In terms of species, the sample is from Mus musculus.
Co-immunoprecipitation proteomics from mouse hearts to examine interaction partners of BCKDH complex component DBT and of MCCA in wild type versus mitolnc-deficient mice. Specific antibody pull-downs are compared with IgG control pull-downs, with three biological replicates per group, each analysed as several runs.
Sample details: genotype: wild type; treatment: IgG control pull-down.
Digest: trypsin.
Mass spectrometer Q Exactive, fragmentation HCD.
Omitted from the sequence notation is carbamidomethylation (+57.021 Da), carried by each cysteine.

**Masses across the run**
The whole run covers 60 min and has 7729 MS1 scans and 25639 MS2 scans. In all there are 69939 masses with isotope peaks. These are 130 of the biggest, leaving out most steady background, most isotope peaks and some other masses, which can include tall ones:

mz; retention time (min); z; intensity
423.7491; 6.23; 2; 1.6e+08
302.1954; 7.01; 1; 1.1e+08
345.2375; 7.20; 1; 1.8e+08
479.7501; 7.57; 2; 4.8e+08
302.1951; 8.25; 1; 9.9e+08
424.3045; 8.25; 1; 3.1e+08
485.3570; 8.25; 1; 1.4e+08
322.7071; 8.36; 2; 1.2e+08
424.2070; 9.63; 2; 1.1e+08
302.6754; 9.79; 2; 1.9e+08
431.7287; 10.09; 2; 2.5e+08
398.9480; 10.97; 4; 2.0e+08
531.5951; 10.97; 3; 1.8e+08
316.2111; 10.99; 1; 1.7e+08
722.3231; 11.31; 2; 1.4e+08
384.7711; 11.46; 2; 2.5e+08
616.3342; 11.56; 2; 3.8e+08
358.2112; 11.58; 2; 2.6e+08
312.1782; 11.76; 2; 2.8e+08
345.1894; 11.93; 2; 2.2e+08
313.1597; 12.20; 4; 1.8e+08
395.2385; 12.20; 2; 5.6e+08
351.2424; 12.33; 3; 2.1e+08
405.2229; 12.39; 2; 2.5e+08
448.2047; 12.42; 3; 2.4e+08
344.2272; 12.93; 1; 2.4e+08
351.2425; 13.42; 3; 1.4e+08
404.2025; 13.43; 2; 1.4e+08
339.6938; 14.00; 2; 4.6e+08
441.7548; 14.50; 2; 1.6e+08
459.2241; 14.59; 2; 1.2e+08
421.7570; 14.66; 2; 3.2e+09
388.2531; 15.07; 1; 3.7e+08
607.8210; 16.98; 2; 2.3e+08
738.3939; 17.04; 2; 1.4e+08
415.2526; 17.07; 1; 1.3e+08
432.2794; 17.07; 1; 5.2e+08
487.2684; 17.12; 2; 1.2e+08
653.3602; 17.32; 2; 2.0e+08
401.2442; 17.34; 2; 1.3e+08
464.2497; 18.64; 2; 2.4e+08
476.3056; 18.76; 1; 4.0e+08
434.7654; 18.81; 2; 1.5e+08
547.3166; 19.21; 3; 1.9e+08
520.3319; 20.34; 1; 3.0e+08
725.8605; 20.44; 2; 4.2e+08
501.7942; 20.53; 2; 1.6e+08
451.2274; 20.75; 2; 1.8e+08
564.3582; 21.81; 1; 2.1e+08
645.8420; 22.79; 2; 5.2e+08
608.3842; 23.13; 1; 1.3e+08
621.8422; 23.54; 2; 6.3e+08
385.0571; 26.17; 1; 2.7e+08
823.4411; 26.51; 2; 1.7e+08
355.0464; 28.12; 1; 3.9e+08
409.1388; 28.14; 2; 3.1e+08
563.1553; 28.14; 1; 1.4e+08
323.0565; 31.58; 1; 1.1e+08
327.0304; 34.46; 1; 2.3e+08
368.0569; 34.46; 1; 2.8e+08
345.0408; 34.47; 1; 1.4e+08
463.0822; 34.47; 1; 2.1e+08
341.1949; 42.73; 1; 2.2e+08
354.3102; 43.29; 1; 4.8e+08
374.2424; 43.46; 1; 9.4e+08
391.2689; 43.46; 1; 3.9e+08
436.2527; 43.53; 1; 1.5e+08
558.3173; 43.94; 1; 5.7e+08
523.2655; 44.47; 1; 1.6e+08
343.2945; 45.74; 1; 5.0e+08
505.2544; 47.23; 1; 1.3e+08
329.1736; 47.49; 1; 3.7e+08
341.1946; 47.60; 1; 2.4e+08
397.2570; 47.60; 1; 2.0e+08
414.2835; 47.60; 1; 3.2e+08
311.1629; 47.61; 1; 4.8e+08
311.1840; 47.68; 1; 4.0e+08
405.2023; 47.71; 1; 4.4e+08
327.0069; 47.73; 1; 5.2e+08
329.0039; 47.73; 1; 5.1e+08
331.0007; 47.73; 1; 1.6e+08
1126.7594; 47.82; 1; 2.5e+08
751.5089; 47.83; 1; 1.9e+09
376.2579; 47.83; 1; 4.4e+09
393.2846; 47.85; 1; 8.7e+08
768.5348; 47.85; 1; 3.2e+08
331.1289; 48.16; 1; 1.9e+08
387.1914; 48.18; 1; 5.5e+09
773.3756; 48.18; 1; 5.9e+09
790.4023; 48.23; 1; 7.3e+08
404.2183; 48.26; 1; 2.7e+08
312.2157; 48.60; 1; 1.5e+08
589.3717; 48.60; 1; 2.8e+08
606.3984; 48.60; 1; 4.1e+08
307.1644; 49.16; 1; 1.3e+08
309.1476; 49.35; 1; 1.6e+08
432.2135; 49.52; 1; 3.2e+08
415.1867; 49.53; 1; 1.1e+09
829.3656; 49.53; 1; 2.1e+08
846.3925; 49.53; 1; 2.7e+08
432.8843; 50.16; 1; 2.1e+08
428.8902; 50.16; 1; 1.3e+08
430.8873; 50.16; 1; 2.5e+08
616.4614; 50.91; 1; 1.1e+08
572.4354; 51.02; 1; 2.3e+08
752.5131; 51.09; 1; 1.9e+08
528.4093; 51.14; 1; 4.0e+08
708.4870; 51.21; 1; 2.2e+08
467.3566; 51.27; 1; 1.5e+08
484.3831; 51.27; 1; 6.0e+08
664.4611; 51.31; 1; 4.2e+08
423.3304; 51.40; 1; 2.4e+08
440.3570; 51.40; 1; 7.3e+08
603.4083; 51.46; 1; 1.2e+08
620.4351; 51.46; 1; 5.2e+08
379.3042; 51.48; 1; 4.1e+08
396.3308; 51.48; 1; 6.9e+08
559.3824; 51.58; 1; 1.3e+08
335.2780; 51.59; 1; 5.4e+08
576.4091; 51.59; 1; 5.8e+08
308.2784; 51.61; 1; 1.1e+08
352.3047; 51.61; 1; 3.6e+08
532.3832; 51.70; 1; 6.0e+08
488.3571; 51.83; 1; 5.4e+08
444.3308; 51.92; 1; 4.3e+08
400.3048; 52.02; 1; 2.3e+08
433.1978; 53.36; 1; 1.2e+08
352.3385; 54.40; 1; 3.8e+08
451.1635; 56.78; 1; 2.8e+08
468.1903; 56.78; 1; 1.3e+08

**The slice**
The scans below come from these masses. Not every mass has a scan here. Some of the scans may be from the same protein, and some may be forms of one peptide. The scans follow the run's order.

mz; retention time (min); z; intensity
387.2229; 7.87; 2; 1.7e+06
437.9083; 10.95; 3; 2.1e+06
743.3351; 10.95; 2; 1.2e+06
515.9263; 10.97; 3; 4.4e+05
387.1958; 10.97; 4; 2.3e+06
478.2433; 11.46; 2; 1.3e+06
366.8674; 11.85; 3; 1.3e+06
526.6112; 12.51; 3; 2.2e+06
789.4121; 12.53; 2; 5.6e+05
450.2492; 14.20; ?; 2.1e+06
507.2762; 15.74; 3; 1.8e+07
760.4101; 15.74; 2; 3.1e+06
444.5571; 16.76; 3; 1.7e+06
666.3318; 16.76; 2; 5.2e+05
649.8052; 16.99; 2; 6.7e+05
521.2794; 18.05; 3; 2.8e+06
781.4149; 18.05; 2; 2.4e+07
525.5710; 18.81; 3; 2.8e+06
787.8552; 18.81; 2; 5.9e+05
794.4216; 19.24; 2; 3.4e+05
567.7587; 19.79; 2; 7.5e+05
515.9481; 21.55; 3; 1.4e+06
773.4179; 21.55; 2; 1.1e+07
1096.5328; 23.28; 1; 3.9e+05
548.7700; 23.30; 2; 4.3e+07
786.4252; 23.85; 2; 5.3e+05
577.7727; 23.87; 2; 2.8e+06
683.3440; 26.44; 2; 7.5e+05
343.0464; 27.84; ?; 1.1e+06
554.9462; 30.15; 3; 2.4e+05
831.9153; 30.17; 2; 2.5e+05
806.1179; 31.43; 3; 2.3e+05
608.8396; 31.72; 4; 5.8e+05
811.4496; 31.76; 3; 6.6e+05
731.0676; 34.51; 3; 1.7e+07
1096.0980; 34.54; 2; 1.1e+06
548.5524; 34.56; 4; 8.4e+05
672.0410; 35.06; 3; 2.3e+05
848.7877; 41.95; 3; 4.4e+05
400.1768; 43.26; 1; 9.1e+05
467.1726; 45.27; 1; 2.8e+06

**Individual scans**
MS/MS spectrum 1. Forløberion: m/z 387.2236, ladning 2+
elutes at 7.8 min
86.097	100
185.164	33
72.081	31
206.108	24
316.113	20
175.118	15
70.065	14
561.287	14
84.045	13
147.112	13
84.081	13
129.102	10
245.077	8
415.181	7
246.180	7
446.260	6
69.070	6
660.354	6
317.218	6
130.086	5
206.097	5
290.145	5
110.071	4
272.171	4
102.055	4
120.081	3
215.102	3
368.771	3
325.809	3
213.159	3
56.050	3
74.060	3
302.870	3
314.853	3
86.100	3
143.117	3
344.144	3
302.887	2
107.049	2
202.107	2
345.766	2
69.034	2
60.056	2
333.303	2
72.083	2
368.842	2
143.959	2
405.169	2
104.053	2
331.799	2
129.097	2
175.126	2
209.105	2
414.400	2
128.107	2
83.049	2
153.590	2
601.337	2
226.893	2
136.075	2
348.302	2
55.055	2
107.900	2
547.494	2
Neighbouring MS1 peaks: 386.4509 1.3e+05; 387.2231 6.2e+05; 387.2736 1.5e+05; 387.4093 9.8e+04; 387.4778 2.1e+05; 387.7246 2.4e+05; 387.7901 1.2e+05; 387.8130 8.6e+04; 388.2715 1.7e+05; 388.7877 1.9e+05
What it could be:
1. IVDEAVK (0.99)
Protein: Acetyl-coenzyme A synthetase 2-like, mitochondrial (Acss1, Q99NB1)
Peak labels:
V immonium: 72.081
E-H2O immonium: 84.045
K-NH3 immonium: 84.081
L/I immonium: 86.097
E immonium: 102.055
y1-H2O: 129.102
y1-NH3: 130.086
y1: 147.112
a2: 185.164
b2: 213.159
VD internal: 215.102
DE internal: 245.077
y2: 246.180
DEA internal: 316.113
y3: 317.218
VDE internal: 344.144
VDEA internal: 415.181
y4: 446.260
y5: 561.287
y6: 660.354

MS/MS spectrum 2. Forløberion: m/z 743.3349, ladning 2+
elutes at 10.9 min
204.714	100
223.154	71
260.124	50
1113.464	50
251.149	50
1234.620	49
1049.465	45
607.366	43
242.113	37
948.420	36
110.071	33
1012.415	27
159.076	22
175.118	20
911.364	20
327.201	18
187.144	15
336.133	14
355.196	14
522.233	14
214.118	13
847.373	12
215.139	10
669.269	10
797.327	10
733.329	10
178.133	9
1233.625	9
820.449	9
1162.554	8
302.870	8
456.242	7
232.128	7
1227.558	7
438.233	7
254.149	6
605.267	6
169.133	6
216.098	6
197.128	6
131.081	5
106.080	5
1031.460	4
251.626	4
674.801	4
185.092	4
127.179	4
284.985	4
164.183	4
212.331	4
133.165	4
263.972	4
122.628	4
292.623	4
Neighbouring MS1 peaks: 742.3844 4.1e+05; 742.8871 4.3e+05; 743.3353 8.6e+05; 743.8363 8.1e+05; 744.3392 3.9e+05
What it could be:
1. TGTLTTNQ[+0.9840]M[+15.9949]SVCR (0.60)
Protein: Sarcoplasmic/endoplasmic reticulum calcium ATPase 2 (Atp2a2, O55143) (or a close relative), if the peptide is right
Peak labels:
a2: 131.081
b2: 159.076
y1: 175.118
a3: 232.128
b3-H2O: 242.113
b3: 260.124
b4-H2O: 355.196
b5-H2O: 456.242
y10-NH3^2: 605.267
y6-CH4SO: 733.329
y6: 797.327
y7-CH4SO: 847.373
y7: 911.364
y8-CH4SO: 948.420
y8: 1012.415
y9-CH4SO: 1049.465
y9: 1113.464
y10-CH4SO: 1162.554

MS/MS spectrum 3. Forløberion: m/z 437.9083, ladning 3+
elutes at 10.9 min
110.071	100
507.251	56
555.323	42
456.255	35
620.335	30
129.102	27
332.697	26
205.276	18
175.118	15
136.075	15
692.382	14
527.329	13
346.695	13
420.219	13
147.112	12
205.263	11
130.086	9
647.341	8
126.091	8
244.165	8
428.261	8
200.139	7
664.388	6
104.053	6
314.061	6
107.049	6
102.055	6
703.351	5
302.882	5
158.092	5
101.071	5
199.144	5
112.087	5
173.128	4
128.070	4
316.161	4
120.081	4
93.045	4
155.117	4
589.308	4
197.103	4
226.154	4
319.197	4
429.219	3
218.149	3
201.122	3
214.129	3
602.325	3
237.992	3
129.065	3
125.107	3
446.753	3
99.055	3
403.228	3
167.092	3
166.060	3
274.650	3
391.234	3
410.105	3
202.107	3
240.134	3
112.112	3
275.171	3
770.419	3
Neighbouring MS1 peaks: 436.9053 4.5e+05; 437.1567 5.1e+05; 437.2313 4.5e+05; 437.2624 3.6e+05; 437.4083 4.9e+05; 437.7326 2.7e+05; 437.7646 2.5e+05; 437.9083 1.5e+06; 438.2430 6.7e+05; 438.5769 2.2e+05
What it could be:
1. GRLEVHLSSGTR (0.99)
Protein: Laminin subunit alpha-2 (Lama2, Q60675)
Peak labels:
b2-NH3^2: 99.055
E immonium: 102.055
H immonium: 110.071
R-NH3 immonium: 112.087
y1-NH3: 158.092
LS-CO internal: 173.128
y1: 175.118
b2-NH3: 197.103
LS internal: 201.122
b2: 214.129
y3-NH3: 316.161
b6^2: 346.695
y4: 420.219
a4: 428.261
b8^2: 446.753
b4: 456.255
y5: 507.251
a5: 527.329
b5: 555.323
y6-H2O: 602.325
y6: 620.335
a6: 664.388
b6: 692.382

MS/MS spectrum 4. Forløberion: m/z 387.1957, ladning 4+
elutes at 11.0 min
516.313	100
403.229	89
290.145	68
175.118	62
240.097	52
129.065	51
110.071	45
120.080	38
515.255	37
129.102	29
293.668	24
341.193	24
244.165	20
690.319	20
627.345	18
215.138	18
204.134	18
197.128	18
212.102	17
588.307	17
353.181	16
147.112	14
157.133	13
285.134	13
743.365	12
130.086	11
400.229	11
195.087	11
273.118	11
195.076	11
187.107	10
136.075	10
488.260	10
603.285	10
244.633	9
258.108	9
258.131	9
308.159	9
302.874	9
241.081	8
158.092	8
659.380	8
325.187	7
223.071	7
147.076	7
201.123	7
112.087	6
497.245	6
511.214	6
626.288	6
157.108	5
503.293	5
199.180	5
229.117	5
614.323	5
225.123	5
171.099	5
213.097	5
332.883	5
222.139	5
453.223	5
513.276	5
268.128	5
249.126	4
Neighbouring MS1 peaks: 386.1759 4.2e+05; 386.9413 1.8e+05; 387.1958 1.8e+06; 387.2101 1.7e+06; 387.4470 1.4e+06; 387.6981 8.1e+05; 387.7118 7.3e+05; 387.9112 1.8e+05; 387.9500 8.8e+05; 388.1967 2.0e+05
What it could be:
1. RKDDVELSDFHGK (0.99)
Protein: Pyruvate dehydrogenase phosphatase regulatory subunit, mitochondrial (Pdpr, Q7TSQ8)
Peak labels:
H immonium: 110.071
R-NH3 immonium: 112.087
F immonium: 120.080
y1-H2O: 129.102
y1-NH3: 130.086
y1: 147.112
y3^2: 171.099
y2-NH3: 187.107
y2: 204.134
y4^2: 244.633
b4-H2O^2: 249.126
b4^2: 258.131
y3: 341.193
b3: 400.229
y4: 488.260
b4-H2O: 497.245
b4: 515.255
y5: 603.285
b5: 614.323
y6: 690.319
b6: 743.365

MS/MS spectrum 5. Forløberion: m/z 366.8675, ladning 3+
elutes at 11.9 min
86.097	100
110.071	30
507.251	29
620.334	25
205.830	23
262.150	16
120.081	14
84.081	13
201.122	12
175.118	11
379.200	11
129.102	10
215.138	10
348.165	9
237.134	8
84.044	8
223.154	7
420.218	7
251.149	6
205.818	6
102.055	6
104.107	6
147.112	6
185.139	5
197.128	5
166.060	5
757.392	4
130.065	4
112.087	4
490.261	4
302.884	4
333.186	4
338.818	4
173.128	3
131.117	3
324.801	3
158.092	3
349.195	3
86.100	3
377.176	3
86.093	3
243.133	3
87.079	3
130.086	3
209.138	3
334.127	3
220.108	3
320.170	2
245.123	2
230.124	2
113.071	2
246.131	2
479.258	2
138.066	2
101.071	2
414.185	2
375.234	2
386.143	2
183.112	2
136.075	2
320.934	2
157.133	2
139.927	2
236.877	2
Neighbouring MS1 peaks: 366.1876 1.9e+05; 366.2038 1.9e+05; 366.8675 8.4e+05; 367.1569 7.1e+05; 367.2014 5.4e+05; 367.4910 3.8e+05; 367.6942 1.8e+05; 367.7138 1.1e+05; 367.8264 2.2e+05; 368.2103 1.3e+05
Relative to scan 3, the neutral mass is about 213.12 Da lighter. Shared peaks include scan 3's y1, y4, y5 and y6. Moved by the same mass: scan 3's b4 to 243.133 (b2 here), b6 to 479.258 (b4 here).
What it could be:
1. LEVHLSSGTR (0.99)
Protein: Laminin subunit alpha-2 (Lama2, Q60675)
Peak labels:
E-H2O immonium: 84.044
L/I immonium: 86.097
E immonium: 102.055
H immonium: 110.071
R-NH3 immonium: 112.087
y1-NH3: 158.092
LS-CO internal: 173.128
y1: 175.118
LS-H2O internal: 183.112
LS internal: 201.122
VH-CO internal: 209.138
a2: 215.138
HL-CO internal: 223.154
VH internal: 237.134
b2: 243.133
y5-H2O^2: 245.123
HL internal: 251.149
y3: 333.186
y7^2: 379.200
y4: 420.218
b4: 479.258
y5: 507.251
y6: 620.334
y7: 757.392

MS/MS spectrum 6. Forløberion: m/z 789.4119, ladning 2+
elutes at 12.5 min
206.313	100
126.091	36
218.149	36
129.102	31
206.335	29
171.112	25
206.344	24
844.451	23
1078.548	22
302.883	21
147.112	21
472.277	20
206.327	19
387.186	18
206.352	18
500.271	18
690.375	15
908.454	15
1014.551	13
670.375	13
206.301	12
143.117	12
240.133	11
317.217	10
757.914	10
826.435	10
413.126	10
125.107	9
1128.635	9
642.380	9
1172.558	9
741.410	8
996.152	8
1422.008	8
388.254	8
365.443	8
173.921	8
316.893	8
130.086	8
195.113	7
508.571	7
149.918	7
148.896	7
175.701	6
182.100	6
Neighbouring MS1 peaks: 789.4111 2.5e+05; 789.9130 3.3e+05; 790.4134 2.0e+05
What it could be:
1. [+42.0106]-KSEIGIAM[+15.9949]GSGTAVAK (0.90)
Protein: Sarcoplasmic/endoplasmic reticulum calcium ATPase 2 (Atp2a2, O55143)
Peak labels:
y1-H2O: 129.102
y1-NH3: 130.086
a1: 143.117
y1: 147.112
b1: 171.112
y2: 218.149
b2-H2O: 240.133
y3: 317.217
b3: 387.186
y4: 388.254
y5-NH3: 472.277
b4: 500.271
a6: 642.380
b6: 670.375
y8: 690.375
b7: 741.410
y10-CH4SO: 844.451
y10: 908.454
y12-CH4SO: 1014.551
y12: 1078.548
b12-H2O: 1172.558

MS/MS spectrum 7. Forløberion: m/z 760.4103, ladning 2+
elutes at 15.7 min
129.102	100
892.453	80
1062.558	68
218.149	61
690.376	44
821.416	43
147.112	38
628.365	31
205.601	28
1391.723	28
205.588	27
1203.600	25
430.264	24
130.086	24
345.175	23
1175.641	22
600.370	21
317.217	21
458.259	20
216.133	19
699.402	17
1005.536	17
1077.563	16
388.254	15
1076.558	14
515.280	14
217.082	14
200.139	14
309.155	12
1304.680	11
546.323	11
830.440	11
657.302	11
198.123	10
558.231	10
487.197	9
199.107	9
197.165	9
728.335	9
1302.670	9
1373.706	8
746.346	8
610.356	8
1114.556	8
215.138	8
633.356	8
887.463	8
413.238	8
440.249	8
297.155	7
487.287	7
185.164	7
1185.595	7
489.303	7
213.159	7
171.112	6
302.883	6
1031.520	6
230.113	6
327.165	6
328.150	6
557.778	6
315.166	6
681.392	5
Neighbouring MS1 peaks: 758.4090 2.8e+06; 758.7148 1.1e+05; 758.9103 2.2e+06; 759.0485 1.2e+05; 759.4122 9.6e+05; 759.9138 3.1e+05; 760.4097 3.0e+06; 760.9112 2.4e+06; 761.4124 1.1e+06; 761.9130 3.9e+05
Compared with scan 6, the neutral mass is about 58.00 Da lighter. Recurring here: scan 6's y1, y2, y3, y4 and y8.
What it could be:
1. KSEIGIAMGSGTAVAK (0.99)
Protein: Sarcoplasmic/endoplasmic reticulum calcium ATPase 2 (Atp2a2, O55143)
Peak labels:
y1-H2O: 129.102
y1-NH3: 130.086
y1: 147.112
IG internal: 171.112
b2-H2O: 198.123
b2-NH3: 199.107
y2-H2O: 200.139
b2: 216.133
SE internal: 217.082
y2: 218.149
GTA internal: 230.113
y3: 317.217
b3-H2O: 327.165
b3-NH3: 328.150
b3: 345.175
y4: 388.254
EIGI internal: 413.238
a4: 430.264
b4-H2O: 440.249
b4: 458.259
a5: 487.287
y5: 489.303
b5: 515.280
y6: 546.323
b12-H2O^2: 557.778
a6: 600.370
b6-H2O: 610.356
b6: 628.365
y7: 633.356
b7-H2O: 681.392
y8: 690.376
b7: 699.402
y9: 821.416
b8: 830.440
b9: 887.463
y10: 892.453
y11: 1005.536
b11: 1031.520
y12: 1062.558
b12-H2O: 1114.556
y13: 1175.641
b13-H2O: 1185.595
b13: 1203.600
b14: 1302.670
y14: 1304.680
b15: 1373.706
y15: 1391.723

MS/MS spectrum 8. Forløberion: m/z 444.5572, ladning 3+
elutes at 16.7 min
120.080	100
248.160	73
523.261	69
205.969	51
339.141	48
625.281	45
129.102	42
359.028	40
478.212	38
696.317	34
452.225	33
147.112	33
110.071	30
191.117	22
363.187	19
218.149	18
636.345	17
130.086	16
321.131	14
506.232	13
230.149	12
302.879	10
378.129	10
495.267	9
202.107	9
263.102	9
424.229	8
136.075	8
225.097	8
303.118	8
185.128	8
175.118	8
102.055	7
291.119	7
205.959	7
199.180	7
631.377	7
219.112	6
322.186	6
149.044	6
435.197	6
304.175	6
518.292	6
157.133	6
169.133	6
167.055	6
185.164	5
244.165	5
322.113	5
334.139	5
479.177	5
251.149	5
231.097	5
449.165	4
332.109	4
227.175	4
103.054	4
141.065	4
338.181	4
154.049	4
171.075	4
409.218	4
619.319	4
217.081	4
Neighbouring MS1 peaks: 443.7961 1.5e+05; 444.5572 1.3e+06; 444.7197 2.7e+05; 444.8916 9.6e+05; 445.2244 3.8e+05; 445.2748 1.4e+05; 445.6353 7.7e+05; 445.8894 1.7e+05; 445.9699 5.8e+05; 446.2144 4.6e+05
What it could be:
1. NSHIAIAFDDTK (0.99)
Protein: Laminin subunit alpha-2 (Lama2, Q60675)
Peak labels:
H immonium: 110.071
F immonium: 120.080
y1-H2O: 129.102
y1-NH3: 130.086
y1: 147.112
IA-CO internal: 157.133
IA internal: 185.128
AF-CO internal: 191.117
DT internal: 217.081
AF internal: 219.112
SH internal: 225.097
y2-H2O: 230.149
y4-NH3^2: 231.097
y2: 248.160
HI internal: 251.149
FD internal: 263.102
b3-H2O: 321.131
b3-NH3: 322.113
HIA internal: 322.186
DDT internal: 332.109
AFD internal: 334.139
SHI internal: 338.181
b3: 339.141
y3: 363.187
FDD internal: 378.129
SHIA internal: 409.218
a4: 424.229
b4-NH3: 435.197
AFDD internal: 449.165
b4: 452.225
y4: 478.212
FDDT internal: 479.177
a5: 495.267
b5-NH3: 506.232
b5: 523.261
b6-NH3: 619.319
y5: 625.281
b6: 636.345
y6: 696.317

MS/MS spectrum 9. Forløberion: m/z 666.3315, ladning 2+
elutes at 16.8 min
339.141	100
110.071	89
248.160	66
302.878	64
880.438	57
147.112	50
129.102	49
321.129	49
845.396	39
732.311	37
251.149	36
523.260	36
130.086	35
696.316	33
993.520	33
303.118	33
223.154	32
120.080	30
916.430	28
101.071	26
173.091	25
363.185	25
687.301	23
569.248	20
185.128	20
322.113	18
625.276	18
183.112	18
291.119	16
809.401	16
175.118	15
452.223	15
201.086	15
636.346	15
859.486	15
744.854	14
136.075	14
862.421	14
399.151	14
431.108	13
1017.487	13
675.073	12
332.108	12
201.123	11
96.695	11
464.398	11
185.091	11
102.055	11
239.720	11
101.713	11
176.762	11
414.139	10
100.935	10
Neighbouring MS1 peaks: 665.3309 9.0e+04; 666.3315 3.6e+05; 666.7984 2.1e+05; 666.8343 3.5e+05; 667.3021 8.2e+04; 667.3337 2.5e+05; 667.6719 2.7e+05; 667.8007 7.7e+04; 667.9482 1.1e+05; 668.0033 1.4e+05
The same neutral mass as scan 8, at another charge and at about the same time. The peaks in common include that scan's b4, b5, b6, y1, y2, y3, y5 and y6.
What it could be:
1. NSHIAIAFDDTK (0.99)
Protein: Laminin subunit alpha-2 (Lama2, Q60675)
Peak labels:
H immonium: 110.071
F immonium: 120.080
y1-H2O: 129.102
y1-NH3: 130.086
y1: 147.112
IA internal: 185.128
HI-CO internal: 223.154
y2: 248.160
HI internal: 251.149
b3-H2O: 321.129
b3-NH3: 322.113
DDT internal: 332.108
b3: 339.141
y3: 363.185
b4: 452.223
b5: 523.260
y5: 625.276
b6: 636.346
y6: 696.316
y7: 809.401
y8-H2O: 862.421
y8: 880.438
y9: 993.520

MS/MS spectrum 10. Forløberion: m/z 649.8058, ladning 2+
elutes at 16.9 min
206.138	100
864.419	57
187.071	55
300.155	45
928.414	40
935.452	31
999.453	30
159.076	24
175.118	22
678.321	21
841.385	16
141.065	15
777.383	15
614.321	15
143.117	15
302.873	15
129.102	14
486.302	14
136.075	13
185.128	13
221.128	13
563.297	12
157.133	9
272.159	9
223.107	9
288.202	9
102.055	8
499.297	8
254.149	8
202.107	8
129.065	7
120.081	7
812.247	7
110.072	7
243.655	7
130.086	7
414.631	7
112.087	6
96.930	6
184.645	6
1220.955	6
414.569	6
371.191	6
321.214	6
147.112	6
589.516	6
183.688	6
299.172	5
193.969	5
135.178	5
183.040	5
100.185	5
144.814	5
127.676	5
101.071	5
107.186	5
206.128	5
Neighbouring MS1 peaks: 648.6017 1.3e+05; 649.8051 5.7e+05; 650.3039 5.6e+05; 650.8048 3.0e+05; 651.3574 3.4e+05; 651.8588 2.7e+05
What it could be:
1. GELASYDM[+15.9949]QLR (0.99)
Protein: Isocitrate dehydrogenase [NAD] subunit, mitochondrial (Idh3b, Q91VA7)
Peak labels:
Q immonium: 101.071
E immonium: 102.055
R-NH3 immonium: 112.087
Y immonium: 136.075
a2: 159.076
y1: 175.118
b2: 187.071
a3: 272.159
y2: 288.202
b3: 300.155
b4: 371.191
y4-CH4SO: 499.297
y4: 563.297
y5-CH4SO: 614.321
y5: 678.321
y6-CH4SO: 777.383
y6: 841.385
y7-CH4SO: 864.419
y7: 928.414
y8-CH4SO: 935.452
y8: 999.453

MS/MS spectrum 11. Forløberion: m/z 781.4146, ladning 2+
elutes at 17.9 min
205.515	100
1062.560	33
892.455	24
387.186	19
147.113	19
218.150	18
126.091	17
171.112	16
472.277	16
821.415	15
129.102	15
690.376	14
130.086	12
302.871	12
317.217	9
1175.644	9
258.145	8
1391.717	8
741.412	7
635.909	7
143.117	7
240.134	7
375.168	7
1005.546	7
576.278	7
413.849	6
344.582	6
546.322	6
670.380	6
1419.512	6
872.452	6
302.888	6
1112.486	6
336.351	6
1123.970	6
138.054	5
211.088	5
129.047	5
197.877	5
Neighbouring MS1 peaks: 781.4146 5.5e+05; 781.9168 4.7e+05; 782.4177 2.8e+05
Relative to scan 6, this peptide measures about 15.99 Da lighter. Shared peaks include scan 6's b1, b3, b6, b7, y1, y2, y3 and y8. Moved by the same mass: that scan's y10 to 892.455, y12 to 1062.560.
What it could be:
1. [+42.0106]-KSEIGIAMGSGTAVAK (0.90)
Protein: Sarcoplasmic/endoplasmic reticulum calcium ATPase 2 (Atp2a2, O55143)
Peak labels:
y1-H2O: 129.102
y1-NH3: 130.086
a1: 143.117
y1: 147.113
b1: 171.112
y2: 218.150
b2-H2O: 240.134
b2: 258.145
y3: 317.217
b3: 387.186
y5-NH3: 472.277
y6: 546.322
b6: 670.380
y8: 690.376
b7: 741.412
y9: 821.415
b8: 872.452
y10: 892.455
y11: 1005.546
y12: 1062.560
y13: 1175.644
y15: 1391.717

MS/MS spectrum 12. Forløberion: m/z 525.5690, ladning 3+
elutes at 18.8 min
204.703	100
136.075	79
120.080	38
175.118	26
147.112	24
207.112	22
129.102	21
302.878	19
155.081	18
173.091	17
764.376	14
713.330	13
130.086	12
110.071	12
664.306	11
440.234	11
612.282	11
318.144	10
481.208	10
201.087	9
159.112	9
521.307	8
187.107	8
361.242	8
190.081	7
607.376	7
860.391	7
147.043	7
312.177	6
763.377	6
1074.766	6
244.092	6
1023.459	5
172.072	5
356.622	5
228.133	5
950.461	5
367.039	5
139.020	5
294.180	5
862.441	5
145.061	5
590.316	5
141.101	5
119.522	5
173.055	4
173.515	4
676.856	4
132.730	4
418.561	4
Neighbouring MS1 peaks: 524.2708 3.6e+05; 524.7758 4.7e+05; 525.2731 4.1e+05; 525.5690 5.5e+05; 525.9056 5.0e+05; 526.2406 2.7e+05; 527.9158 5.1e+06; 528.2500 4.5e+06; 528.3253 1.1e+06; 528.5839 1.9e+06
What it could be:
1. AYPGYYFTGDGAHR (0.99)
Protein: Acetyl-coenzyme A synthetase 2-like, mitochondrial (Acss1, Q99NB1)
Peak labels:
H immonium: 110.071
F immonium: 120.080
Y immonium: 136.075
y1: 175.118
a2: 207.112
DGA internal: 244.092
y2: 312.177
YPG internal: 318.144
y4: 440.234
YPGY internal: 481.208
y6: 612.282
y7: 713.330
y8: 860.391
y9: 1023.459

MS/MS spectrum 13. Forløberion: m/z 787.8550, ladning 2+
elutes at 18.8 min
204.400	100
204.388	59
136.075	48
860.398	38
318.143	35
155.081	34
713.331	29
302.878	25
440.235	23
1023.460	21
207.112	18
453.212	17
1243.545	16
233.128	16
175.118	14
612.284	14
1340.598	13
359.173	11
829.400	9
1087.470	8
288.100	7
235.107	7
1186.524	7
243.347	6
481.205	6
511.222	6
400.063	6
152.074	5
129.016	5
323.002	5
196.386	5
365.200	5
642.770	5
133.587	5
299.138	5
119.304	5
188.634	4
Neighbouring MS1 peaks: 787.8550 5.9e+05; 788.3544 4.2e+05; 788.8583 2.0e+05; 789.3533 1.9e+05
The same neutral mass as scan 12, at another charge and at about the same time. The peaks in common include that scan's y1, y4, y6, y7, y8 and y9.
What it could be:
1. AYPGYYFTGDGAHR (0.99)
Protein: Acetyl-coenzyme A synthetase 2-like, mitochondrial (Acss1, Q99NB1)
Peak labels:
Y immonium: 136.075
y1: 175.118
a2: 207.112
b2: 235.107
YPG internal: 318.143
y4: 440.235
YPGY internal: 481.205
y6: 612.284
y7: 713.331
y8: 860.398
y9: 1023.460
y10: 1186.524
y11: 1243.545
y12: 1340.598

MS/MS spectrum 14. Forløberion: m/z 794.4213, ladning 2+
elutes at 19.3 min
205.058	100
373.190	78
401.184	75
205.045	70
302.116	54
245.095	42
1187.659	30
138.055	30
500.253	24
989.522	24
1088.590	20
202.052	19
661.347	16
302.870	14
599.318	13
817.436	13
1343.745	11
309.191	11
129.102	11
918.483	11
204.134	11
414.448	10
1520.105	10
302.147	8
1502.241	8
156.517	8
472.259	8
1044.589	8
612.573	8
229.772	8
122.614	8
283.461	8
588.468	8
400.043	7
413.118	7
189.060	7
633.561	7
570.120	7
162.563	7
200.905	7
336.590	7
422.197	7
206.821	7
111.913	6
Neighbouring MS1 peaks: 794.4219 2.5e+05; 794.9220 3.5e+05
What it could be:
1. [+42.0106]-AMGVVVATGVNTEIGK (0.85)
Protein: Sarcoplasmic/endoplasmic reticulum calcium ATPase 2 (Atp2a2, O55143)
Peak labels:
y1-H2O: 129.102
y2: 204.134
b2: 245.095
b3: 302.116
a4: 373.190
b4: 401.184
a5: 472.259
b5: 500.253
b6: 599.318
y6: 661.347
y8: 817.436
y9: 918.483
y10: 989.522
y11: 1088.590
y12: 1187.659
y14: 1343.745

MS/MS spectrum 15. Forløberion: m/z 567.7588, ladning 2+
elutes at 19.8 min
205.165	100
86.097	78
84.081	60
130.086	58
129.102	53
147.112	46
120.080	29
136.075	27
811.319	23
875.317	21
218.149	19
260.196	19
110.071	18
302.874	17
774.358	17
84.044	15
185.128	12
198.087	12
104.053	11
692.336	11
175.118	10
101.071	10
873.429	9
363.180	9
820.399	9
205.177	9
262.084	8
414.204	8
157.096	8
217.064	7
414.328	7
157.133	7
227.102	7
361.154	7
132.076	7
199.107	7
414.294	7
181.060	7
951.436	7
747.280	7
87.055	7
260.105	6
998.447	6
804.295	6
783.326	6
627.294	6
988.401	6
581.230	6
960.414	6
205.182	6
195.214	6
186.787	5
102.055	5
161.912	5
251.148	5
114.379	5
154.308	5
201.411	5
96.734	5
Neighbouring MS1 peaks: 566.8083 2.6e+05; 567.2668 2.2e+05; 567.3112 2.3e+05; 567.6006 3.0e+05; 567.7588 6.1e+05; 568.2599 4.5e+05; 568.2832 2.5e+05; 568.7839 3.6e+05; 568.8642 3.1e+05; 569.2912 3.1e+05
What it could be:
1. M[+15.9949]NVFDTELK plus a sodium ion in place of a proton (+21.982 Da), site not determined (0.90)
Protein: Sarcoplasmic/endoplasmic reticulum calcium ATPase 2 (Atp2a2, O55143)
Peak labels:
E-H2O immonium: 84.044
K-NH3 immonium: 84.081
L/I immonium: 86.097
N immonium: 87.055
E immonium: 102.055
M immonium: 104.053
F immonium: 120.080
y1-H2O: 129.102
y1-NH3: 130.086
y1: 147.112
b2-CH4SO: 198.087
y2: 260.196
b2: 262.084
b3: 361.154
b5-CH4SO: 581.230
y5: 627.294
y6: 774.358
b7-CH4SO: 811.319
y7: 873.429
b7: 875.317
b8: 988.401

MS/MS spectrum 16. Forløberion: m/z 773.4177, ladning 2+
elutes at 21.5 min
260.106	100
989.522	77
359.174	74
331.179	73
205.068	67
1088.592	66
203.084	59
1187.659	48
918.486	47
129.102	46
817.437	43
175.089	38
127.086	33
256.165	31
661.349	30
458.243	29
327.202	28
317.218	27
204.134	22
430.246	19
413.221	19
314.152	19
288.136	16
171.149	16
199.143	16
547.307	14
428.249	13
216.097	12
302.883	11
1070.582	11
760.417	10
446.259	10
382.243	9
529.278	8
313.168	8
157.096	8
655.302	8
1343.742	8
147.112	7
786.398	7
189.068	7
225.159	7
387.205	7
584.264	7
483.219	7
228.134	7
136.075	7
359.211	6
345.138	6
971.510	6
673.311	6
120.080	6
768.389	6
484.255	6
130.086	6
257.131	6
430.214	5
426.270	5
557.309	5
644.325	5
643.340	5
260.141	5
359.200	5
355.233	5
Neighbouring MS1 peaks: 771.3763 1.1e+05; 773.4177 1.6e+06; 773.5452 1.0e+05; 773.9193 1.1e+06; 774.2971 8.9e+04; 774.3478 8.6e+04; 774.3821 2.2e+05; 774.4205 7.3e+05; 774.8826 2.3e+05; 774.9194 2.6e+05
Against scan 14, the neutral mass is about 42.01 Da lighter. Recurring here: scan 14's y2, y6, y8, y9, y10, y11, y12 and y14. Shifted by that mass: scan 14's b2 to 203.084, b3 to 260.106, b4 to 359.174, b5 to 458.243, b6 to 557.309.
What it could be:
1. AMGVVVATGVNTEIGK (0.99)
Protein: Sarcoplasmic/endoplasmic reticulum calcium ATPase 2 (Atp2a2, O55143)
Peak labels:
y1-H2O: 129.102
y1-NH3: 130.086
y1: 147.112
GV internal: 157.096
VV-CO internal: 171.149
a2: 175.089
MG internal: 189.068
VV internal: 199.143
b2: 203.084
y2: 204.134
NT internal: 216.097
GVV internal: 256.165
b3: 260.106
MGV internal: 288.136
y3: 317.218
a4: 331.179
NTE internal: 345.138
GVVV internal: 355.233
b4: 359.174
MGVV internal: 387.205
y4-H2O: 428.249
a5: 430.246
y4: 446.259
b5: 458.243
y5: 547.307
b6: 557.309
y6-H2O: 643.340
y6-NH3: 644.325
y6: 661.349
y7: 760.417
y8: 817.437
y9: 918.486
y10-H2O: 971.510
y10: 989.522
y11-H2O: 1070.582
y11: 1088.592
y12: 1187.659
y14: 1343.742

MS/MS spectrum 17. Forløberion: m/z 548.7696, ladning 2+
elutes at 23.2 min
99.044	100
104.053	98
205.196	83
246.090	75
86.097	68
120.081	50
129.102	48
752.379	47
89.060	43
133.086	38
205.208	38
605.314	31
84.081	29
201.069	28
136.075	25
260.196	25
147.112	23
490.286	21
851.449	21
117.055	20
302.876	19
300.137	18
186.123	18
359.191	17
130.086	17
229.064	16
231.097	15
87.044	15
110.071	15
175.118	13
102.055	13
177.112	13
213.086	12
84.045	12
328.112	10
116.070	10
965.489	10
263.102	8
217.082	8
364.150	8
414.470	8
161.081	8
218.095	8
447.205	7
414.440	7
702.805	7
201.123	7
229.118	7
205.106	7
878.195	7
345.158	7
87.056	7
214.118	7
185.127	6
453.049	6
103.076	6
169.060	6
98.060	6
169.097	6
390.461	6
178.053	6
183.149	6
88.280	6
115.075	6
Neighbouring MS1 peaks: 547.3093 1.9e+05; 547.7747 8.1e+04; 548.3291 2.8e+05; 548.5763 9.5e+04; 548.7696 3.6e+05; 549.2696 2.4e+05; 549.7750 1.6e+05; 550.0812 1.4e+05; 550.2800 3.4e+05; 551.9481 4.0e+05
What it could be:
1. MNVFDTELK (0.99)
Protein: Sarcoplasmic/endoplasmic reticulum calcium ATPase 2 (Atp2a2, O55143)
Peak labels:
E-H2O immonium: 84.045
K-NH3 immonium: 84.081
L/I immonium: 86.097
N immonium: 87.056
E immonium: 102.055
M immonium: 104.053
F immonium: 120.081
y1-H2O: 129.102
y1-NH3: 130.086
y1: 147.112
a2: 218.095
b2-NH3: 229.064
b2: 246.090
y2: 260.196
b3: 345.158
FDT internal: 364.150
y4: 490.286
y5: 605.314
y6: 752.379
y7: 851.449
y8: 965.489

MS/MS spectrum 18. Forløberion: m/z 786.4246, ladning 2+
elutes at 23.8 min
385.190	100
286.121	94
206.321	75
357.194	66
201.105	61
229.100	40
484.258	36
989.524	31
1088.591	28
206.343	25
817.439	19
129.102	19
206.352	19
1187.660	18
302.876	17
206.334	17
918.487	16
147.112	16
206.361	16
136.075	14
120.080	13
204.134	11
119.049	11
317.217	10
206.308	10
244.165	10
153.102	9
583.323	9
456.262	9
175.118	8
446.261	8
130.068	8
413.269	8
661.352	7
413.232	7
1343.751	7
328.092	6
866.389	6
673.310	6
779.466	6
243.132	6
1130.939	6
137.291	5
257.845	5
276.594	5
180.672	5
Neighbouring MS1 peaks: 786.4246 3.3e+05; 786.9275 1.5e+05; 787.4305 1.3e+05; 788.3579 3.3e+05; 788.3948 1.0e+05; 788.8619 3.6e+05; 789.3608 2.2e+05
Compared with scan 16, the neutral mass is about 26.01 Da heavier. Recurring here: that scan's y4, y6, y8, y9, y10, y11, y12 and y14. Moved by the same mass: scan 16's b2 to 229.100, b3 to 286.121, b4 to 385.190, b5 to 484.258, b6 to 583.323.
What it could be:
1. [+26.0157]-AMGVVVATGVNTEIGK (0.90)
Protein: Sarcoplasmic/endoplasmic reticulum calcium ATPase 2 (Atp2a2, O55143)
Peak labels:
y1-H2O: 129.102
y1: 147.112
a2: 201.105
y2: 204.134
b2: 229.100
EI internal: 243.132
b3: 286.121
y3: 317.217
a4: 357.194
b4: 385.190
y4: 446.261
a5: 456.262
b5: 484.258
b6: 583.323
y6: 661.352
y8: 817.439
y9: 918.487
y10: 989.524
y11: 1088.591
y12: 1187.660
y14: 1343.751

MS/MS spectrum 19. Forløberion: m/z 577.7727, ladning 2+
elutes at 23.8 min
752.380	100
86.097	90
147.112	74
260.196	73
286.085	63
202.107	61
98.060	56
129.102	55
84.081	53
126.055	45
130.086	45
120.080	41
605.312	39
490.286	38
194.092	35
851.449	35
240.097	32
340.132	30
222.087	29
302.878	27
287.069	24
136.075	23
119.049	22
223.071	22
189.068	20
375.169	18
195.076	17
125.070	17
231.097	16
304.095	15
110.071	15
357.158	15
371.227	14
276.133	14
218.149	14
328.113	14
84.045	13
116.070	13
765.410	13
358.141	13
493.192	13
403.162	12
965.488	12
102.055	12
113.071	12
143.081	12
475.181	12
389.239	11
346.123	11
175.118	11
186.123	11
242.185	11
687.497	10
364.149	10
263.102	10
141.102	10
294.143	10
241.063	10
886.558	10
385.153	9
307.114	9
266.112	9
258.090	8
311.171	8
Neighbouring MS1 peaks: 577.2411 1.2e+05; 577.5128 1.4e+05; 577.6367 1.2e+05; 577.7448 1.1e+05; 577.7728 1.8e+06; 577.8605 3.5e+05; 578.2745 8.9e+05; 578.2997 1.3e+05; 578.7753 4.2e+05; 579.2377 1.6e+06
Compared with scan 17, this peptide measures about 58.01 Da heavier. The peaks in common include that scan's y1, y2, y4, y5, y6, y7 and y8. Shifted by that mass: that scan's b2 to 304.095, b3 to 403.162.
What it could be:
1. [+42.0106]-M[+15.9949]NVFDTELK (0.90)
Protein: Sarcoplasmic/endoplasmic reticulum calcium ATPase 2 (Atp2a2, O55143)
Peak labels:
E-H2O immonium: 84.045
K-NH3 immonium: 84.081
L/I immonium: 86.097
E immonium: 102.055
F immonium: 120.080
y1-H2O: 129.102
y1-NH3: 130.086
y1: 147.112
TE internal: 231.097
b2-CH4SO: 240.097
y2-H2O: 242.185
y2: 260.196
FD internal: 263.102
b2-H2O: 286.085
b2-NH3: 287.069
b2: 304.095
DTE-H2O internal: 328.113
DTE internal: 346.123
FDT internal: 364.149
y3-H2O: 371.227
a3: 375.169
b3-H2O: 385.153
y3: 389.239
b3: 403.162
y4: 490.286
FDTE internal: 493.192
y5: 605.312
y6: 752.380
y7: 851.449
y8: 965.488

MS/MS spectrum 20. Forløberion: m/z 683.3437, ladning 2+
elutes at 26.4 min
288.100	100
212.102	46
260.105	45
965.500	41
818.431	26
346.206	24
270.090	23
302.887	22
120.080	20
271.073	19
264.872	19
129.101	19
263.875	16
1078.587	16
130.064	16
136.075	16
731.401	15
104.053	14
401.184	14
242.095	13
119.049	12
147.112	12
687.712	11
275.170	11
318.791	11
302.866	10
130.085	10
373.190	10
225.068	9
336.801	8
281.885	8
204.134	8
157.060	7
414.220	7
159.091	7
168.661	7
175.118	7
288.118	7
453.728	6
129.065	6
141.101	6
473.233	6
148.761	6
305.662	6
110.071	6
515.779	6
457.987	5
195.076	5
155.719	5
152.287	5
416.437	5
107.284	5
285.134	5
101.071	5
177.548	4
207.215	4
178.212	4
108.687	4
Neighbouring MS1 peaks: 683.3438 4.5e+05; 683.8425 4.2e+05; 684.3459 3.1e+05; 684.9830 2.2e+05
What it could be:
1. [+42.0106]-NMLFSGTNIAAGK (0.70)
Protein: Sarcoplasmic/endoplasmic reticulum calcium ATPase 2 (Atp2a2, O55143) (or a close relative), if the peptide is right
Peak labels:
M immonium: 104.053
F immonium: 120.080
a1: 129.065
y1-H2O: 129.101
y1-NH3: 130.085
y1: 147.112
b1: 157.060
y2: 204.134
a2: 260.105
b2-H2O: 270.090
b2-NH3: 271.073
y3: 275.170
b2: 288.100
y4: 346.206
a3: 373.190
b3: 401.184
y8: 731.401
y9: 818.431
y10: 965.500
y11: 1078.587

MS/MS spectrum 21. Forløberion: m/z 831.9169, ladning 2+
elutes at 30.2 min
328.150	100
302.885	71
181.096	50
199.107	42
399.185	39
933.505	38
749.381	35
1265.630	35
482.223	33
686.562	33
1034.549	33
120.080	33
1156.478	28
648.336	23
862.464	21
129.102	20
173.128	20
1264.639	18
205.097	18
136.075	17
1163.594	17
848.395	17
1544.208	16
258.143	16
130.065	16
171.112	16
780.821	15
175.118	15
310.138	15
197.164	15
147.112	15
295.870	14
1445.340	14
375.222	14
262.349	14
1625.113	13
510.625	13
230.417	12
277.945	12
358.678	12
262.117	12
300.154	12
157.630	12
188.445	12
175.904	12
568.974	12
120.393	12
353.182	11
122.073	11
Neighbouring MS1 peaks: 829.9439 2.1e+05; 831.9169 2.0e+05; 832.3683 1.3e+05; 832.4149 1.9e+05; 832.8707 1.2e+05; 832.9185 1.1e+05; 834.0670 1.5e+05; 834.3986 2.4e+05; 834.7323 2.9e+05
What it could be:
1. [+42.0106]-VGEATETALTCLVEK (0.85)
Protein: Sarcoplasmic/endoplasmic reticulum calcium ATPase 2 (Atp2a2, O55143) (or a close relative)
Peak labels:
y1-H2O: 129.102
y1: 147.112
a2: 171.112
b2-H2O: 181.096
b2: 199.107
y2-H2O: 258.143
a3: 300.154
b3-H2O: 310.138
b3: 328.150
y3: 375.222
b4: 399.185
b5-H2O: 482.223
y5: 648.336
y6: 749.381
y7: 862.464
y8: 933.505
y9: 1034.549
y10: 1163.594
y11: 1264.639

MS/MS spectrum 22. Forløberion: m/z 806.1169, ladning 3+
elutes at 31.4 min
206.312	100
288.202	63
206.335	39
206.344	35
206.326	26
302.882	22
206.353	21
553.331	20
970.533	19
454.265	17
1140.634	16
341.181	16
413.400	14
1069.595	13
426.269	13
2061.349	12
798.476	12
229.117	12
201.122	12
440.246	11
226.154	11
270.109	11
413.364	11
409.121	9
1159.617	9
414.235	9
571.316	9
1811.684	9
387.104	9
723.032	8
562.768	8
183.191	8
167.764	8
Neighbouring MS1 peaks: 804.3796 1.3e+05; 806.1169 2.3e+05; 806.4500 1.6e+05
What it could be:
1. [+26.0157]-AKDIVPGDIVEIAVGDKVPADIR (0.35)
Protein: Sarcoplasmic/endoplasmic reticulum calcium ATPase 2 (Atp2a2, O55143), if the peptide is right
Peak labels:
b2: 226.154
PGD internal: 270.109
y2: 288.202
b3: 341.181
a4: 426.269
DKVP internal: 440.246
b4: 454.265
b5: 553.331
y5: 571.316
y7: 798.476
y9: 970.533
y10: 1069.595
y11: 1140.634

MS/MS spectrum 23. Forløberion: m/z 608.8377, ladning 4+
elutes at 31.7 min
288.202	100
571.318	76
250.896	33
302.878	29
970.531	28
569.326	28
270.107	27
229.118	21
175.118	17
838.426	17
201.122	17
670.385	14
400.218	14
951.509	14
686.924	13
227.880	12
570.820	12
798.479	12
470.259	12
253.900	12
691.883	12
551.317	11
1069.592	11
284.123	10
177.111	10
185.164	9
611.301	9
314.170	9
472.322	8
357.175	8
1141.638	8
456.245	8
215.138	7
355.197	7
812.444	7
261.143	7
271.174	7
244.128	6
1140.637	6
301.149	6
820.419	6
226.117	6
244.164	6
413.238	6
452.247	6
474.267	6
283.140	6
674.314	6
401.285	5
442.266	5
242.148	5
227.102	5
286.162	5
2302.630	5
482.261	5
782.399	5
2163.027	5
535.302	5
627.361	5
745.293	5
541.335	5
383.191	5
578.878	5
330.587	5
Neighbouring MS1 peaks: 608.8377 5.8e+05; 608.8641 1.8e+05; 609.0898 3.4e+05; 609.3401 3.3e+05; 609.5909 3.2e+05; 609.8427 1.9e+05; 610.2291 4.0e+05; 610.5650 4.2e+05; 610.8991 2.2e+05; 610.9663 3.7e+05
What it could be:
1. [+42.0106]-AKDIVPGDIVEIAVGDKVPADIR (0.85)
Protein: Sarcoplasmic/endoplasmic reticulum calcium ATPase 2 (Atp2a2, O55143)
Peak labels:
y1: 175.118
DI-CO internal: 201.122
DI internal: 229.118
b2: 242.148
KD internal: 244.128
PGD internal: 270.107
y2-NH3: 271.174
PAD internal: 284.123
y5^2: 286.162
y2: 288.202
GDK internal: 301.149
EIA internal: 314.170
b3: 357.175
PGDI internal: 383.191
VGDK internal: 400.218
VEIA internal: 413.238
a4: 442.266
b4-H2O: 452.247
b4: 470.259
y4: 474.267
PGDIV internal: 482.261
y10^2: 535.302
a5: 541.335
b5-H2O: 551.317
b5: 569.326
y11^2: 570.820
y5: 571.318
PGDIVE internal: 611.301
y12^2: 627.361
y6: 670.385
y13^2: 691.883
y7: 798.479
b8-H2O: 820.419
b8: 838.426
b9: 951.509
y9: 970.531
y10: 1069.592
y11: 1140.637
y11 13C: 1141.638

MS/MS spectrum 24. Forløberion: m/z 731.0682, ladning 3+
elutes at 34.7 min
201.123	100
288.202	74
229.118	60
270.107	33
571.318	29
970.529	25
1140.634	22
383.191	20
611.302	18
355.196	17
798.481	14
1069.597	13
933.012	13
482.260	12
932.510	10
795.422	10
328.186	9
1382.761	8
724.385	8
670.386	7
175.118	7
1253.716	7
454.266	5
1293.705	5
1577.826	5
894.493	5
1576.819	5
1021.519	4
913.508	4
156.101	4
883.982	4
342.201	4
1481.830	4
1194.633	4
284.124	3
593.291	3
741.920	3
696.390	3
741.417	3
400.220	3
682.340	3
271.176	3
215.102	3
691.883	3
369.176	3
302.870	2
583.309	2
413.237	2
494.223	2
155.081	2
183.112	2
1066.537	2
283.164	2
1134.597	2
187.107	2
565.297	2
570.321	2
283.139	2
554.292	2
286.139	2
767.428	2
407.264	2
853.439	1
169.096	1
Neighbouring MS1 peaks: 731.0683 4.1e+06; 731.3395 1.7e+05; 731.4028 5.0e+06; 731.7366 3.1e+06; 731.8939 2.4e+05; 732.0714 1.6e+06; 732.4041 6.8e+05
Compared with scan 23, this peptide measures about 241.14 Da lighter. The peaks in common include that scan's y2, y5, y6, y7, y9, y10, y11 and y13^2. Shifted by that mass: scan 23's b4 to 229.118 (b2 here), b5 to 328.186 (b3 here).
What it could be:
1. DIVPGDIVEIAVGDKVPADIR (0.99)
Protein: Sarcoplasmic/endoplasmic reticulum calcium ATPase 2 (Atp2a2, O55143)
Peak labels:
PG internal: 155.081
PA internal: 169.096
y1: 175.118
a2: 201.123
b2: 229.118
PGD internal: 270.107
y2-NH3: 271.176
PAD internal: 284.124
GDI internal: 286.139
y2: 288.202
b3: 328.186
IVE internal: 342.201
VPGD internal: 369.176
PGDI internal: 383.191
VGDK internal: 400.220
VEIA internal: 413.237
a5: 454.266
b5: 482.260
y5-NH3: 554.292
y5: 571.318
PGDIVE internal: 611.302
y6: 670.386
y13^2: 691.883
y14^2: 741.417
y14^2 13C: 741.920
y7: 798.481
y17^2: 883.982
y8: 913.508
y18^2: 932.510
y18^2 13C: 933.012
y9: 970.529
y10: 1069.597
y11: 1140.634
y12: 1253.716
y13: 1382.761
y14: 1481.830

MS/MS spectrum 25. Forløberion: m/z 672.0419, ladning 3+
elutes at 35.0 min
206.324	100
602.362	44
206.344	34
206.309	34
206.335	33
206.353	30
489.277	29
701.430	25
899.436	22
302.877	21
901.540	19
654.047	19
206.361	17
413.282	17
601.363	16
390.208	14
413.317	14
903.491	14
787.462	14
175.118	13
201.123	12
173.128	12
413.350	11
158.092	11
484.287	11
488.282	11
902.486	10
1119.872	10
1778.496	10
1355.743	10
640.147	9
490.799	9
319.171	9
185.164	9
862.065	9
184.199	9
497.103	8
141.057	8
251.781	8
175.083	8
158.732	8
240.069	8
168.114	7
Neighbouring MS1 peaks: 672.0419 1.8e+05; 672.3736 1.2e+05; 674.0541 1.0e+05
What it could be:
1. VRLDPTGCLTSLVLVASGR (0.99)
Protein: Alpha-mannosidase 2C1 (Man2c1, Q91W89)
Peak labels:
y1-NH3: 158.092
y1: 175.118
y3: 319.171
y4: 390.208
b4: 484.287
y5: 489.277
y6: 602.362
y7: 701.430
b8: 899.436
y9: 901.540

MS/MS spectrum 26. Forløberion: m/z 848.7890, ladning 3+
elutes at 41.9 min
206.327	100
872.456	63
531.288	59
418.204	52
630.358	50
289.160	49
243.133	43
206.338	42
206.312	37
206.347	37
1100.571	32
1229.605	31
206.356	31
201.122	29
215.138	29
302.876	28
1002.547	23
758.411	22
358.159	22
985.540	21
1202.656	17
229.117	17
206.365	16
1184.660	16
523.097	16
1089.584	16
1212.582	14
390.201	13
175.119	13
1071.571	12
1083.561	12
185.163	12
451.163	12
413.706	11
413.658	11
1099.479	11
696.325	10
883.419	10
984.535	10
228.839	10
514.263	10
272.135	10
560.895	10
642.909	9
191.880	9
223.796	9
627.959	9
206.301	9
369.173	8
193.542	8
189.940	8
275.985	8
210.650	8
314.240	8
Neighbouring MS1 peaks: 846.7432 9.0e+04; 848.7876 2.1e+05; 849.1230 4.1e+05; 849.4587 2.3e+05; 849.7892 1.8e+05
What it could be:
1. ELFLKEEISLLEDLNQVIENR (0.99)
Protein: Sarcalumenin (Srl, Q7TQ48)
Peak labels:
y1: 175.119
IS internal: 201.122
a2: 215.138
DL internal: 229.117
b2: 243.133
y2-NH3: 272.135
y2: 289.160
LED internal: 358.159
b3: 390.201
y3: 418.204
y4-NH3: 514.263
y4: 531.288
y5: 630.358
y6: 758.411
y7: 872.456
b8-H2O: 984.535
y8: 985.540
b8: 1002.547
b9-H2O: 1071.571
b9: 1089.584
y9: 1100.571
b10-H2O: 1184.660
b10: 1202.656
y10-NH3: 1212.582
y10: 1229.605

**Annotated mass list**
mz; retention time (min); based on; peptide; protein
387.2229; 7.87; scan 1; IVDEAVK; Acss1
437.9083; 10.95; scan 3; GRLEVHLSSGTR; Lama2
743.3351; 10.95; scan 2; TGTLTTNQ[+0.9840]M[+15.9949]SVCR (uncertain); Atp2a2 (or a close relative), if the peptide is right
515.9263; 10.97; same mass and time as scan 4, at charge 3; RKDDVELSDFHGK; Pdpr
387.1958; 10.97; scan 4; RKDDVELSDFHGK; Pdpr
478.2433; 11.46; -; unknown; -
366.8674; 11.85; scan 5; LEVHLSSGTR; Lama2
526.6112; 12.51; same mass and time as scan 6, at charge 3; [+42.0106]-KSEIGIAM[+15.9949]GSGTAVAK; Atp2a2
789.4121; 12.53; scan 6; [+42.0106]-KSEIGIAM[+15.9949]GSGTAVAK; Atp2a2
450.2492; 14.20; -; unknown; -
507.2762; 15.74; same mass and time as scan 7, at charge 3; KSEIGIAMGSGTAVAK; Atp2a2
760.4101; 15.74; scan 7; KSEIGIAMGSGTAVAK; Atp2a2
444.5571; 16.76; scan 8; NSHIAIAFDDTK; Lama2
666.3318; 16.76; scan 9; NSHIAIAFDDTK; Lama2
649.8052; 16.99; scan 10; GELASYDM[+15.9949]QLR; Idh3b
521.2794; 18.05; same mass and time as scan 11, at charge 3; [+42.0106]-KSEIGIAMGSGTAVAK; Atp2a2
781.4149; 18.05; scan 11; [+42.0106]-KSEIGIAMGSGTAVAK; Atp2a2
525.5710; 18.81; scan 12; AYPGYYFTGDGAHR; Acss1
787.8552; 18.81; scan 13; AYPGYYFTGDGAHR; Acss1
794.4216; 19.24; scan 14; [+42.0106]-AMGVVVATGVNTEIGK; Atp2a2
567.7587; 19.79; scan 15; M[+15.9949]NVFDTELK plus a sodium ion in place of a proton (+21.982 Da), site not determined; Atp2a2
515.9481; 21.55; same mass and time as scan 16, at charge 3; AMGVVVATGVNTEIGK; Atp2a2
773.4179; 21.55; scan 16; AMGVVVATGVNTEIGK; Atp2a2
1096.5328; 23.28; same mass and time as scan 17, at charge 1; MNVFDTELK; Atp2a2
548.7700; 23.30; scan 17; MNVFDTELK; Atp2a2
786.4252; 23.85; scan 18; [+26.0157]-AMGVVVATGVNTEIGK; Atp2a2
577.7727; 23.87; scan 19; [+42.0106]-M[+15.9949]NVFDTELK; Atp2a2
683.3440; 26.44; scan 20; [+42.0106]-NMLFSGTNIAAGK (uncertain); Atp2a2 (or a close relative), if the peptide is right
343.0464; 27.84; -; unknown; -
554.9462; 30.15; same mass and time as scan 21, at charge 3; [+42.0106]-VGEATETALTCLVEK; Atp2a2 (or a close relative)
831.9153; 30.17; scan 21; [+42.0106]-VGEATETALTCLVEK; Atp2a2 (or a close relative)
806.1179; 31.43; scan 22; [+26.0157]-AKDIVPGDIVEIAVGDKVPADIR (only a guess); Atp2a2, if the peptide is right
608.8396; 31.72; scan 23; [+42.0106]-AKDIVPGDIVEIAVGDKVPADIR; Atp2a2
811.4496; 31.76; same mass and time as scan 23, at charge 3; [+42.0106]-AKDIVPGDIVEIAVGDKVPADIR; Atp2a2
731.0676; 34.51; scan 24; DIVPGDIVEIAVGDKVPADIR; Atp2a2
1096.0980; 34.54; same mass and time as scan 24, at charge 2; DIVPGDIVEIAVGDKVPADIR; Atp2a2
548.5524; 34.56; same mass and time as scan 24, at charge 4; DIVPGDIVEIAVGDKVPADIR; Atp2a2
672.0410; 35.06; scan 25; VRLDPTGCLTSLVLVASGR; Man2c1
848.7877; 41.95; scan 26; ELFLKEEISLLEDLNQVIENR; Srl
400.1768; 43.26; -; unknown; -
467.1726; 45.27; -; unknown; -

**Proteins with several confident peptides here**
- Scans 1, 12 and 13: 2 peptides of Acetyl-coenzyme A synthetase 2-like, mitochondrial (Acss1, Q99NB1). These scans cover residues 227-233 and 517-530 of its 682 residues.
- Scans 3, 5, 8 and 9: 3 peptides of Laminin subunit alpha-2 (Lama2, Q60675). These scans cover residues 2589-2600 and 2767-2778 of its 3118 residues.
- Scans 6, 7, 11, 14, 15, 16, 17, 18, 19, 21, 23 and 24: 6 peptides of Sarcoplasmic/endoplasmic reticulum calcium ATPase 2 (Atp2a2, O55143). These scans cover residues 142-164, 219-234, 437-460 and 712-727 of its 1044 residues. 1 of the peptides could also come from a close relative. Scans 2, 20 and 22 may belong here too.